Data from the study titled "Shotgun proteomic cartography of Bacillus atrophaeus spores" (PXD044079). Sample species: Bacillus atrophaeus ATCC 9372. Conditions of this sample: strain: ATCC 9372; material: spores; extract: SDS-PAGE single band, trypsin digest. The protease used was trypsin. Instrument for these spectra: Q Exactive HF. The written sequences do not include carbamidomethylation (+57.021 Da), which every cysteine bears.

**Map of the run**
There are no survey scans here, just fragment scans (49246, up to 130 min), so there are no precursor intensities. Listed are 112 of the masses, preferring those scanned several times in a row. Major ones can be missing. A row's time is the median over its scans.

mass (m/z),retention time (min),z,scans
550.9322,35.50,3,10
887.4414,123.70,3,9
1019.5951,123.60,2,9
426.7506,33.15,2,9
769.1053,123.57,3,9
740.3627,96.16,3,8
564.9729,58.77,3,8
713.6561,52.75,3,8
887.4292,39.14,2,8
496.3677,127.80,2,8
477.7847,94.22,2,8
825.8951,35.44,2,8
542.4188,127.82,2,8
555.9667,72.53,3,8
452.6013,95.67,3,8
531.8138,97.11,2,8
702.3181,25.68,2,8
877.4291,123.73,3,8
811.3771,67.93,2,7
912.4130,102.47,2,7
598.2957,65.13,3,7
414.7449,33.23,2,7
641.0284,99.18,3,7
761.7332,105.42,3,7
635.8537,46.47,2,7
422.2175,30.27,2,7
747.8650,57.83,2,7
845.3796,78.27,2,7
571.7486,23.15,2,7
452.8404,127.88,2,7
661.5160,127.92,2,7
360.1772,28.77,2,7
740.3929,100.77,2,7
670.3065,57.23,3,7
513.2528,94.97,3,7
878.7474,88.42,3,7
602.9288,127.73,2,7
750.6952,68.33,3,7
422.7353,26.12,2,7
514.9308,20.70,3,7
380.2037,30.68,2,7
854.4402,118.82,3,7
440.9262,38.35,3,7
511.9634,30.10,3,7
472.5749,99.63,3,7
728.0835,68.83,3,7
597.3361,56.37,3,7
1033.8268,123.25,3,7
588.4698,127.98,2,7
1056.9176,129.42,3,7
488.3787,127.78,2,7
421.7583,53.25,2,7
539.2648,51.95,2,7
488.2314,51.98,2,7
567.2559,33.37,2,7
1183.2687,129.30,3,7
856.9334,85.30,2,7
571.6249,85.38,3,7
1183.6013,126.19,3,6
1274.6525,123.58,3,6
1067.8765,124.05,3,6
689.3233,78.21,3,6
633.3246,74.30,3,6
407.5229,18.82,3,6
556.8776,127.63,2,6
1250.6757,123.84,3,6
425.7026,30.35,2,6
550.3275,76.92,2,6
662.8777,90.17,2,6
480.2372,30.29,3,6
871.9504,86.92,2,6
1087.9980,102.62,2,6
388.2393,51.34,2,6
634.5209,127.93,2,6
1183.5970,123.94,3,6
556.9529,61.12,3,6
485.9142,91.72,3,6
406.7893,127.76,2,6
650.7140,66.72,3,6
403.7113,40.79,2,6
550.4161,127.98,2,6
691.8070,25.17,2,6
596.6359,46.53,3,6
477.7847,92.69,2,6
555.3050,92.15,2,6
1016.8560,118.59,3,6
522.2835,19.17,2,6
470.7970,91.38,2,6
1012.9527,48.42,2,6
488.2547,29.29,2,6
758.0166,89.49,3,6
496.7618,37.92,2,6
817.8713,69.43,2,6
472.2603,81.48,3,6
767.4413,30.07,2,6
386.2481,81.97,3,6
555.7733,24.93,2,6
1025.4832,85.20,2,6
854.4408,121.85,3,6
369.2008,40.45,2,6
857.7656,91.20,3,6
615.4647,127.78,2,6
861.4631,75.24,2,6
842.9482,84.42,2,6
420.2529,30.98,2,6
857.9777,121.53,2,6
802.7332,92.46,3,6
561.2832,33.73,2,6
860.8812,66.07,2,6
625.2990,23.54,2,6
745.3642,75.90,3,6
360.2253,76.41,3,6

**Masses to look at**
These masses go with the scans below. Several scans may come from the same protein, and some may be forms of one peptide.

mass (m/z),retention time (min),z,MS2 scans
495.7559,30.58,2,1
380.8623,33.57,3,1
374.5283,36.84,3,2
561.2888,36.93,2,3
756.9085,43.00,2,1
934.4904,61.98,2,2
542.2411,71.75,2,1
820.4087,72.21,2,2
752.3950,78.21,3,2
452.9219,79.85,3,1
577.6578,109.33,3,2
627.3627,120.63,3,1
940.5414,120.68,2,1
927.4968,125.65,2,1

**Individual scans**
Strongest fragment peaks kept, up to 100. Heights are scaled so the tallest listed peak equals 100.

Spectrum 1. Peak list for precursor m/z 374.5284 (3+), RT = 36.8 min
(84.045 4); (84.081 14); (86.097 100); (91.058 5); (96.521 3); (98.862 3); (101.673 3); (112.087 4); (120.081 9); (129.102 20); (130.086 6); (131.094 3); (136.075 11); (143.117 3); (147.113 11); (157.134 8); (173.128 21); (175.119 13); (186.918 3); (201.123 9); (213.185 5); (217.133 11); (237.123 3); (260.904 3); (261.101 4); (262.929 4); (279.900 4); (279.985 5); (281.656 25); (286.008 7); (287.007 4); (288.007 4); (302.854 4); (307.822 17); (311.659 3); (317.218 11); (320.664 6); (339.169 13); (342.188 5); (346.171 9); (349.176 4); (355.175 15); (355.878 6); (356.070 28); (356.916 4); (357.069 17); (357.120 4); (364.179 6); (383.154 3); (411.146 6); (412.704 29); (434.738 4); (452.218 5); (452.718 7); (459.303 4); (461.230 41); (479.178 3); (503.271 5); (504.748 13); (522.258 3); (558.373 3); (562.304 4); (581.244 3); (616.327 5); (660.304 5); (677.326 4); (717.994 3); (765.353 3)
Annotated peaks: [(175.119, "y1"), (562.304, "y5"), (281.656, "y5²⁺"), (677.326, "y6"), (339.169, "y6²⁺"), (412.704, "y7²⁺"), (461.230, "y8²⁺"), (307.822, "y8³⁺"), (504.748, "y9²⁺"), (201.123, "b2"), (660.304, "y6-NH3"), (452.718, "y8-NH3²⁺"), (173.128, "a2"), (86.097, "immonium L/I"), (112.087, "immonium R-NH3"), (120.081, "immonium F")]
Possible identities:
1) ISPFDSSGRR | very high
Source protein: Peptide chain release factor 2 (prfB, A0ABM5M1M1)

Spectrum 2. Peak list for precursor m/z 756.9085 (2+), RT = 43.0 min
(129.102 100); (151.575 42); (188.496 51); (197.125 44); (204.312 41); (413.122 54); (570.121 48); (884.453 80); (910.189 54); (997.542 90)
Annotated peaks: [(884.453, "y8"), (997.542, "y9")]
Possible identities:
1) KTNTALELNANPAR | low
Source protein: DNA-directed DNA polymerase (BATR1942_12055, A0ABN3ZF81), if the peptide is right

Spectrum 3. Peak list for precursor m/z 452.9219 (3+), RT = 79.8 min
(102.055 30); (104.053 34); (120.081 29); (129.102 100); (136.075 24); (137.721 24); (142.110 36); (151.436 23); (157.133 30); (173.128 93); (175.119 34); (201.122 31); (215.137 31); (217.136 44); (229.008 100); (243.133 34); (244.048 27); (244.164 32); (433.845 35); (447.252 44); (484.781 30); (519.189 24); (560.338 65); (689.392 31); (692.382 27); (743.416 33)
Annotated peaks: no ion series assigned
Possible identities: no reliable match

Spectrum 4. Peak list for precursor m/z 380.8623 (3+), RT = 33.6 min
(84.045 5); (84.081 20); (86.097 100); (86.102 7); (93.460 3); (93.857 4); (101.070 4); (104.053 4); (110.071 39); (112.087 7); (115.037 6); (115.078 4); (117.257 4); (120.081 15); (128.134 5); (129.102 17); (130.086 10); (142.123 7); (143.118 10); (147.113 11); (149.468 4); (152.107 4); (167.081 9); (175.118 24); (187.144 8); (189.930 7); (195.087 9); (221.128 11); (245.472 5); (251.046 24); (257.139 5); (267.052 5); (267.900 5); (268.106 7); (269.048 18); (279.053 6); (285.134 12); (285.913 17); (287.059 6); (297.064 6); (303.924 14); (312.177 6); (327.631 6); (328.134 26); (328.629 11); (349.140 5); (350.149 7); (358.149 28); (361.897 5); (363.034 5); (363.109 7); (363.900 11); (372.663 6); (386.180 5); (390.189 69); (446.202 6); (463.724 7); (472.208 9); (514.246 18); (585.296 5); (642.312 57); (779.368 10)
Annotated peaks: [(175.118, "y1"), (312.177, "y2"), (472.208, "y3"), (585.296, "y4"), (642.312, "y5"), (779.368, "y6"), (390.189, "y6²⁺"), (463.724, "y7²⁺"), (514.246, "y8²⁺"), (187.144, "a2"), (195.087, "int HG"), (257.139, "int FH-CO"), (285.134, "int FH"), (386.180, "int TFH"), (86.097, "immonium L/I"), (110.071, "immonium H"), (112.087, "immonium R-NH3"), (120.081, "immonium F")]
Possible identities:
1) LTFHGICHR | very high
Source protein: Fur family transcriptional regulator Fur (BATR1942_10045, A0ABM5LYH8)

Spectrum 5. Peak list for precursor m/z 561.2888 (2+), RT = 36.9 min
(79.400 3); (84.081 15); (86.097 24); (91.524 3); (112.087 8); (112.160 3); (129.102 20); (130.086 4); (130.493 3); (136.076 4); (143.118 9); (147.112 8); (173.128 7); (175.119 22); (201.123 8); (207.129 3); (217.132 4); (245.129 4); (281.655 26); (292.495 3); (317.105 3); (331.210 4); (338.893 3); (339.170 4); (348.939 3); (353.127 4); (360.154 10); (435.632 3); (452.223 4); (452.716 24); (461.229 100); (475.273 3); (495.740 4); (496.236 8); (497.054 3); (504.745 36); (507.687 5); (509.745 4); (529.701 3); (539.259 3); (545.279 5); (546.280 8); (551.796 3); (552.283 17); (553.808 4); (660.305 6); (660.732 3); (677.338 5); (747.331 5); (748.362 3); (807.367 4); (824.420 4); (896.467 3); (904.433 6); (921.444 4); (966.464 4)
Same neutral mass as scan 1, in a different charge state and at about the same time. Recurring here: that scan's b2, y1, y5²⁺, y6, y6²⁺, y8²⁺ and y9²⁺.
Annotated peaks: [(175.119, "y1"), (475.273, "y4"), (281.655, "y5²⁺"), (677.338, "y6"), (339.170, "y6²⁺"), (921.444, "y8"), (461.229, "y8²⁺"), (504.745, "y9²⁺"), (201.123, "b2"), (545.279, "y5-NH3"), (660.305, "y6-NH3"), (807.367, "y7-NH3"), (904.433, "y8-NH3"), (452.223, "y8-H2O²⁺"), (452.716, "y8-NH3²⁺"), (495.740, "y9-H2O²⁺"), (496.236, "y9-NH3²⁺"), (173.128, "a2"), (552.283, "precursor-H2O²⁺"), (217.132, "int PF-CO"), (245.129, "int PF"), (360.154, "int PFD"), (86.097, "immonium L/I"), (112.087, "immonium R-NH3")]
Possible identities:
1) ISPFDSSGRR | very high
Source protein: Peptide chain release factor 2 (prfB, A0ABM5M1M1)

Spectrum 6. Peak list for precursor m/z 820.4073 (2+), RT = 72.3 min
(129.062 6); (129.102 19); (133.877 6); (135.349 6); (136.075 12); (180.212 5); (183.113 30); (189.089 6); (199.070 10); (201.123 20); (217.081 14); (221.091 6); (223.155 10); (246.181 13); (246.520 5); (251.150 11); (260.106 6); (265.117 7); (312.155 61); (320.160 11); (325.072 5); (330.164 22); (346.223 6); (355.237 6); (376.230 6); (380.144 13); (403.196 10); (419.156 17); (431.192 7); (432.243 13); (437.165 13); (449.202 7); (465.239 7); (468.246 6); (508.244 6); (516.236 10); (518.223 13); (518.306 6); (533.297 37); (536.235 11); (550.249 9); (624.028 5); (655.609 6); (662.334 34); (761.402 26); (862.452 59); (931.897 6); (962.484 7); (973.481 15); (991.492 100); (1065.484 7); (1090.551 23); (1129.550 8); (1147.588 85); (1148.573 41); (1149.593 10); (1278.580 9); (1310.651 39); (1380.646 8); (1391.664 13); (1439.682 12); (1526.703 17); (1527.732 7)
Annotated peaks: [(246.181, "y2"), (432.243, "y4"), (533.297, "y5"), (662.334, "y6"), (761.402, "y7"), (862.452, "y8"), (991.492, "y9"), (1090.551, "y10"), (1147.588, "y11"), (1310.651, "y12"), (1439.682, "y13"), (1526.703, "y14"), (201.123, "b2"), (330.164, "b3"), (550.249, "b5"), (129.102, "y1-H2O"), (973.481, "y9-H2O"), (183.113, "b2-H2O"), (312.155, "b3-H2O"), (199.070, "int SE-H2O"), (217.081, "int SE"), (221.091, "int YG"), (320.160, "int YGV"), (380.144, "int SEY"), (437.165, "int SEYG"), (449.202, "int EYGV"), (136.075, "immonium Y")]
Possible identities:
1) ISEYGVETVETGEVK | very high
Source protein: DNA-directed DNA polymerase (BATR1942_12055, A0ABN3ZF81)

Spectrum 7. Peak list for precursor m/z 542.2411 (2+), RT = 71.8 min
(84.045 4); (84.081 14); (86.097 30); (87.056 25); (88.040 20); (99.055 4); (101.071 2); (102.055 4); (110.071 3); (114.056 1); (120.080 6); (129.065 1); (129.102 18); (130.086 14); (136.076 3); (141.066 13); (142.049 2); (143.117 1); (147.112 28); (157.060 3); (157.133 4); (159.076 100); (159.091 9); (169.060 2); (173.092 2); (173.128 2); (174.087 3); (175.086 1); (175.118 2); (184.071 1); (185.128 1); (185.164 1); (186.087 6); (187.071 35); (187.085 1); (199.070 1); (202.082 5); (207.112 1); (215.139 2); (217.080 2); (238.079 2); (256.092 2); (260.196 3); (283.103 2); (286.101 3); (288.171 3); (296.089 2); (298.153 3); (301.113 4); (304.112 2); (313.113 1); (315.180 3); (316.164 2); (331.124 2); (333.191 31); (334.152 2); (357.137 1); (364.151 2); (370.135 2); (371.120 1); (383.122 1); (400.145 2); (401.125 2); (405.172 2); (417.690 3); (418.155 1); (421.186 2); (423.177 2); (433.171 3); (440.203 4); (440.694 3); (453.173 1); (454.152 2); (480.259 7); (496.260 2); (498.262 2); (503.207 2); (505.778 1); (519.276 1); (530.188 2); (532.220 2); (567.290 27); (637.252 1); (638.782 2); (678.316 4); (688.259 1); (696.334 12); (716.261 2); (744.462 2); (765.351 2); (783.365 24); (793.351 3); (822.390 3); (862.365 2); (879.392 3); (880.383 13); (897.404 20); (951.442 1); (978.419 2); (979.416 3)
Annotated peaks: [(147.112, "y1"), (333.191, "y2"), (480.259, "y3"), (567.290, "y4"), (696.334, "y5"), (783.365, "y6"), (897.404, "y7"), (187.071, "b2"), (301.113, "b3"), (129.102, "y1-H2O"), (130.086, "y1-NH3"), (315.180, "y2-H2O"), (316.164, "y2-NH3"), (765.351, "y6-H2O"), (879.392, "y7-H2O"), (880.383, "y7-NH3"), (440.203, "y7-H2O²⁺"), (440.694, "y7-NH3²⁺"), (169.060, "b2-H2O"), (283.103, "b3-H2O"), (370.135, "b4-H2O"), (371.120, "b4-NH3"), (88.040, "a1"), (159.076, "a2"), (174.087, "int NS-CO"), (184.071, "int NS-H2O"), (186.087, "int AN"), (199.070, "int SE-H2O"), (202.082, "int NS"), (217.080, "int SE"), (286.101, "int SES-H2O"), (304.112, "int SES"), (313.113, "int NSE-H2O"), (331.124, "int NSE"), (334.152, "int FW"), (364.151, "int ESF"), (418.155, "int NSES"), (421.186, "int SFW"), (84.045, "immonium E-H2O"), (84.081, "immonium K-NH3"), (87.056, "immonium N"), (102.055, "immonium E"), (120.080, "immonium F"), (159.091, "immonium W")]
Possible identities:
1) DANSESFWK | very high
Source protein: Transporter (BATR1942_16480, A0ABM5M204)

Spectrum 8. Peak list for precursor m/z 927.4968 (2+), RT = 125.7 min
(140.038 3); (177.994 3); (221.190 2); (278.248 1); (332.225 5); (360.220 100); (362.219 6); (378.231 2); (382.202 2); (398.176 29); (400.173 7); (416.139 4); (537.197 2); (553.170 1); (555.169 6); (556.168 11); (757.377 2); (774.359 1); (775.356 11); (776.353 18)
Annotated peaks: no ion series assigned
Possible identities: no peptide assigned

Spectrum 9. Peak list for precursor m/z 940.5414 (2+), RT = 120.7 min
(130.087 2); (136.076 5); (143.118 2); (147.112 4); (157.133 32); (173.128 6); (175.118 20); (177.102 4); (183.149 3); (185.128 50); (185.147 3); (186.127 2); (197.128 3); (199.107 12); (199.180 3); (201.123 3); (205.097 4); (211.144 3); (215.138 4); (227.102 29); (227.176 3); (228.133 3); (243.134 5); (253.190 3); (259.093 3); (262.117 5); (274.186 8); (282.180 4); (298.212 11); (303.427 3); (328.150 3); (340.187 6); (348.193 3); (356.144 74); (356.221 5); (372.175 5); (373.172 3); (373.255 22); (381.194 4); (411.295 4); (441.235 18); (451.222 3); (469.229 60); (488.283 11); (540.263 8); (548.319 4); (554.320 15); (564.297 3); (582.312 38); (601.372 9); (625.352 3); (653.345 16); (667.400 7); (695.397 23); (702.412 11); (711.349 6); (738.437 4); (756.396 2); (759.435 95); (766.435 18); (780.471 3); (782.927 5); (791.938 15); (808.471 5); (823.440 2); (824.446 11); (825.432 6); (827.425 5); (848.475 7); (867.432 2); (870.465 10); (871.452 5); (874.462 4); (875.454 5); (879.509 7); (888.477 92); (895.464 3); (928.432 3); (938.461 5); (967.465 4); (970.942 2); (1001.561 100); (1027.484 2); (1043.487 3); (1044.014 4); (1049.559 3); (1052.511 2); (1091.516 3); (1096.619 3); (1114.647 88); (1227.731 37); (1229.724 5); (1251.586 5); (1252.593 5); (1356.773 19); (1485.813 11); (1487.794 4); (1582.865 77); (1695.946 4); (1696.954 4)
Annotated peaks: [(175.118, "y1"), (274.186, "y2"), (373.255, "y3"), (488.283, "y4"), (601.372, "y5"), (702.412, "y6"), (759.435, "y7"), (888.477, "y8"), (1001.561, "y9"), (1114.647, "y10"), (1227.731, "y11"), (1356.773, "y12"), (1485.813, "y13"), (1582.865, "y14"), (791.938, "y14²⁺"), (1695.946, "y15"), (848.475, "y15²⁺"), (185.128, "b2"), (298.212, "b3"), (653.345, "b6"), (766.435, "b7"), (879.509, "b8"), (870.465, "y8-H2O"), (871.452, "y8-NH3"), (782.927, "y14-H2O²⁺"), (157.133, "a2"), (625.352, "a6"), (738.437, "a7"), (183.149, "int LP-CO"), (197.128, "int TI-H2O"), (199.107, "int PE-CO"), (199.180, "int IL-CO"), (211.144, "int LP"), (215.138, "int TI"), (227.102, "int PE"), (227.176, "int IL"), (243.134, "int EI"), (259.093, "int EE"), (340.187, "int LPE"), (356.144, "int PEE"), (372.175, "int EEI"), (469.229, "int LPEE"), (582.312, "int PEEIL"), (695.397, "int PEEILL"), (1696.954, "y15 isotope")]
Possible identities:
1) AILPEEILLEGTIDVVR | very high
Source protein: YqfC (BATR1942_10990, A0ABM5LZF1)

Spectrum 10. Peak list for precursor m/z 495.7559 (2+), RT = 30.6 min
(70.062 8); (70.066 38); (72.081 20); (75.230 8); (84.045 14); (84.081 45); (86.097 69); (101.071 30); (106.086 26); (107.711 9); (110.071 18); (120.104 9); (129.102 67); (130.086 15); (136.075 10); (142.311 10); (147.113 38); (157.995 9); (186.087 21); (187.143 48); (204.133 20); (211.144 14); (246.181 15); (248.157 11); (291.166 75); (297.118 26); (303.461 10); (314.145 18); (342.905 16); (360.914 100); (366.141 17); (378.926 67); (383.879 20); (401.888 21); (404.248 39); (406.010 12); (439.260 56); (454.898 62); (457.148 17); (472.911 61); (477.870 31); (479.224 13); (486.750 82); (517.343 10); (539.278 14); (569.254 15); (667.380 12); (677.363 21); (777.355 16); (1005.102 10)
Annotated peaks: [(147.113, "y1"), (204.133, "y2"), (291.166, "y3"), (404.248, "y4"), (677.363, "y6"), (186.087, "b2"), (314.145, "b3"), (129.102, "y1-H2O"), (130.086, "y1-NH3"), (297.118, "b3-NH3"), (457.148, "b4-NH3"), (569.254, "b5-H2O"), (101.071, "a1"), (486.750, "precursor-H2O²⁺"), (84.045, "immonium Q-NH3"), (84.081, "immonium K-NH3"), (86.097, "immonium L/I")]
Possible identities:
1) QGQCIISGK | very high
Source protein: YqfC (BATR1942_10990, A0ABM5LZF1)

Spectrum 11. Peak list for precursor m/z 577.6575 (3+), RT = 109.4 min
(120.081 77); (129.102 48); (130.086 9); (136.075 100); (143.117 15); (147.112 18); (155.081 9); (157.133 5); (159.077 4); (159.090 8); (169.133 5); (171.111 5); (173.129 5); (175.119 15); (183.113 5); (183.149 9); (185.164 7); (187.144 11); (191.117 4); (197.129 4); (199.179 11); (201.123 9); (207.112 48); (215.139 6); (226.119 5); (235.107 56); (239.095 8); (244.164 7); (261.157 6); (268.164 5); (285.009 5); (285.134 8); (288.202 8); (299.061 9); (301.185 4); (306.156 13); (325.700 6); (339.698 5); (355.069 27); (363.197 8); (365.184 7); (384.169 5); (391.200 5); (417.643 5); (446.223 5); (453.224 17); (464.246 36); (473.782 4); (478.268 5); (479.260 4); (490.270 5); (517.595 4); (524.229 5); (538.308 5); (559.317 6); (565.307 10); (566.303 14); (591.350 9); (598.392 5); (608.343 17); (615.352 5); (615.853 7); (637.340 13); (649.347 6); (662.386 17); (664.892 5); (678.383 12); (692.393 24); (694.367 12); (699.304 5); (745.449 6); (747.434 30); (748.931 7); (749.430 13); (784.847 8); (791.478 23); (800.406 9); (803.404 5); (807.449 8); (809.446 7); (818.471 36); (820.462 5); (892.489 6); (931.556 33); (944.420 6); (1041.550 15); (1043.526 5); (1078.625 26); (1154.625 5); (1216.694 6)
Annotated peaks: [(175.119, "y1"), (363.197, "y3"), (464.246, "y4"), (747.434, "y7"), (818.471, "y8"), (931.556, "y9"), (1078.625, "y10"), (608.343, "y11²⁺"), (692.393, "y13²⁺"), (748.931, "y14²⁺"), (235.107, "b2"), (800.406, "b7"), (1041.550, "b10"), (1154.625, "b11"), (559.317, "y5-H2O"), (207.112, "a2"), (143.117, "int GI-CO"), (171.111, "int GI"), (187.144, "int LT-CO"), (197.129, "int LT-H2O"), (215.139, "int LT"), (261.157, "int FI"), (285.134, "int HF"), (306.156, "int PAH"), (453.224, "int PAHF"), (566.303, "int PAHFI"), (637.340, "int PAHFIA"), (120.081, "immonium F"), (136.075, "immonium Y"), (749.430, "y14²⁺ isotope")]
Possible identities:
1) YALPAHFIAGILTTSR | very high
Source protein: Transporter (BATR1942_16480, A0ABM5M204)

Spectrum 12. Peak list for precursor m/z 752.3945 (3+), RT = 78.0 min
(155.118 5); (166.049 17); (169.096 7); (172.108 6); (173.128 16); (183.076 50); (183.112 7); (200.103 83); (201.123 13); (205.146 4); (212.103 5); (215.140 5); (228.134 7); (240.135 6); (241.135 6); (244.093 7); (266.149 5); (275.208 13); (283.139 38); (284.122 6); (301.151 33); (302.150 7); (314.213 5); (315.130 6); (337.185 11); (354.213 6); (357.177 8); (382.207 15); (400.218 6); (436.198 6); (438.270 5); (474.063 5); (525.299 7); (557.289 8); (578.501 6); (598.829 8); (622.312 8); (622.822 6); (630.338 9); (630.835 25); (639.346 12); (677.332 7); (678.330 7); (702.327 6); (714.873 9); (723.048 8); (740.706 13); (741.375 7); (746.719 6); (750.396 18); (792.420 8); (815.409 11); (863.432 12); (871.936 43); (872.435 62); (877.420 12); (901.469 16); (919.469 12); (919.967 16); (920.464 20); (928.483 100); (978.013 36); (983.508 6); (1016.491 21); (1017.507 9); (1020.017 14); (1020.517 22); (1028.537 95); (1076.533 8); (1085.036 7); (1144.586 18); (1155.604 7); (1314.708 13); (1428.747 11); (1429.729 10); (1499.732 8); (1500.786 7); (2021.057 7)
Annotated peaks: [(275.208, "y2"), (438.270, "y3"), (525.299, "y4"), (639.346, "y5"), (901.469, "y7"), (1016.491, "y8"), (1144.586, "y9"), (1314.708, "y11"), (1428.747, "y12"), (714.873, "y12²⁺"), (750.396, "y13²⁺"), (871.936, "y15²⁺"), (928.483, "y16²⁺"), (978.013, "y17²⁺"), (1028.537, "y18²⁺"), (200.103, "b2"), (301.151, "b3"), (400.218, "b4"), (622.312, "y5-NH3"), (863.432, "y15-NH3²⁺"), (919.469, "y16-H2O²⁺"), (919.967, "y16-NH3²⁺"), (1020.017, "y18-NH3²⁺"), (183.076, "b2-NH3"), (283.139, "b3-H2O"), (284.122, "b3-NH3"), (382.207, "b4-H2O"), (1499.732, "b14-H2O"), (172.108, "a2"), (746.719, "precursor-NH3³⁺"), (173.128, "int TV-CO"), (183.112, "int TV-H2O"), (201.123, "int TV"), (228.134, "int IN"), (244.093, "int NE"), (315.130, "int NEA"), (357.177, "int INE"), (872.435, "y15²⁺ isotope"), (920.464, "y16-NH3²⁺ isotope"), (1020.517, "y18-NH3²⁺ isotope")]
Possible identities:
1) AQTVINEANGLKDYVNSYKK | very high
Source protein: Peptide chain release factor 2 (prfB, A0ABM5M1M1)

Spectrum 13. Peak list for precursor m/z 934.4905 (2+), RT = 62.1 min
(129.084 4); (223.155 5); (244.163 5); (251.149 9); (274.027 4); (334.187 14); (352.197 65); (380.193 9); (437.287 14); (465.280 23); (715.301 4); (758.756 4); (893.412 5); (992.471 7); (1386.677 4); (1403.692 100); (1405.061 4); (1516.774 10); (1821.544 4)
Annotated peaks: [(893.412, "y7"), (992.471, "y8"), (1403.692, "y12"), (1516.774, "y13"), (352.197, "b3"), (465.280, "b4"), (334.187, "b3-H2O"), (437.287, "a4"), (223.155, "int HL-CO"), (251.149, "int HL")]
Possible identities:
1) ITHLPTNVVVTCQTER | high
Source protein: Peptide chain release factor 2 (prfB, A0ABM5M1M1)

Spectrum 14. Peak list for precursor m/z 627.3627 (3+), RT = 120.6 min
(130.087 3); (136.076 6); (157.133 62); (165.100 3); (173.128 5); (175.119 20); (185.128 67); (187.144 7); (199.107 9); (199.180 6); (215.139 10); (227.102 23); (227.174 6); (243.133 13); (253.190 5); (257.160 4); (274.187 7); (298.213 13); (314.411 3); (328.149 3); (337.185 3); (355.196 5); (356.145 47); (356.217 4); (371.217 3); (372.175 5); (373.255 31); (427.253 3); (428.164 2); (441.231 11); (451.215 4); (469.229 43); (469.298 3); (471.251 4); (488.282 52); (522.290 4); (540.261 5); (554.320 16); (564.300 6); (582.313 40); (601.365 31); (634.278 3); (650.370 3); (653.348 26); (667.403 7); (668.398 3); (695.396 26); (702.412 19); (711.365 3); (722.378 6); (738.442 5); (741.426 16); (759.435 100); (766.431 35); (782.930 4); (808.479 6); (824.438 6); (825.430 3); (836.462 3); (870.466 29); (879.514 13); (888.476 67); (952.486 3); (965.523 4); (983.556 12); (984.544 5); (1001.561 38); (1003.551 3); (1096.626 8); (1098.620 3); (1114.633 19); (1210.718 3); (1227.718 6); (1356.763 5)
The same neutral mass as scan 9, at another charge and at about the same time. Shared peaks include scan 9's y4, y5, y6, y7, y8, y9, y11 and y12.
Annotated peaks: [(175.119, "y1"), (274.187, "y2"), (373.255, "y3"), (488.282, "y4"), (601.365, "y5"), (702.412, "y6"), (759.435, "y7"), (888.476, "y8"), (1001.561, "y9"), (1227.718, "y11"), (1356.763, "y12"), (185.128, "b2"), (298.213, "b3"), (653.348, "b6"), (766.431, "b7"), (879.514, "b8"), (257.160, "y2-NH3"), (471.251, "y4-NH3"), (741.426, "y7-H2O"), (371.217, "y7-H2O²⁺"), (870.466, "y8-H2O"), (983.556, "y9-H2O"), (1096.626, "y10-H2O"), (782.930, "y14-H2O²⁺"), (157.133, "a2"), (738.442, "a7"), (187.144, "int TI-CO"), (199.107, "int PE-CO"), (199.180, "int IL-CO"), (215.139, "int TI"), (227.102, "int PE"), (227.174, "int IL"), (243.133, "int EI"), (356.145, "int PEE"), (356.217, "int EIL"), (372.175, "int EEI"), (427.253, "int IDVV"), (469.229, "int LPEE"), (469.298, "int EILL"), (582.313, "int PEEIL"), (695.396, "int PEEILL")]
Possible identities:
1) AILPEEILLEGTIDVVR | very high
Source protein: YqfC (BATR1942_10990, A0ABM5LZF1)

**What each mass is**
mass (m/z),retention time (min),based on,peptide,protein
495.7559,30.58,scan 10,QGQCIISGK,YqfC (A0ABM5LZF1)
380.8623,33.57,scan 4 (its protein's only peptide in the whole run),LTFHGICHR,Fur family transcriptional regulator Fur (A0ABM5LYH8) (rests on one peptide)
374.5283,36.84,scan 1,ISPFDSSGRR,prfB
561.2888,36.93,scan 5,ISPFDSSGRR,prfB
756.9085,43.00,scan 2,KTNTALELNANPAR (uncertain),"DNA-directed DNA polymerase (A0ABN3ZF81), if the peptide is right"
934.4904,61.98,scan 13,ITHLPTNVVVTCQTER,prfB
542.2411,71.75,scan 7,DANSESFWK,Transporter (A0ABM5M204)
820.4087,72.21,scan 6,ISEYGVETVETGEVK,DNA-directed DNA polymerase (A0ABN3ZF81)
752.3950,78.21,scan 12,AQTVINEANGLKDYVNSYKK,prfB
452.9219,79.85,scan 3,not assigned,-
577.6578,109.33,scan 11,YALPAHFIAGILTTSR,Transporter (A0ABM5M204)
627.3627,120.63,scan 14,AILPEEILLEGTIDVVR,YqfC (A0ABM5LZF1)
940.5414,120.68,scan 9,AILPEEILLEGTIDVVR,YqfC (A0ABM5LZF1)
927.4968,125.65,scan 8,not assigned,-

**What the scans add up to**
- Scans 1, 5, 12 and 13: 3 peptides of Peptide chain release factor 2 (prfB, A0ABM5M1M1). These scans cover residues 13-32, 164-173 and 223-238 of its 327 residues.
- Scans 7 and 11: 2 peptides of Transporter (BATR1942_16480, A0ABM5M204). These scans cover residues 44-59 and 160-168 of its 318 residues.
- Scans 9, 10 and 14: 2 peptides of YqfC (BATR1942_10990, A0ABM5LZF1). These scans cover residues 59-67 and 73-89 of its 93 residues.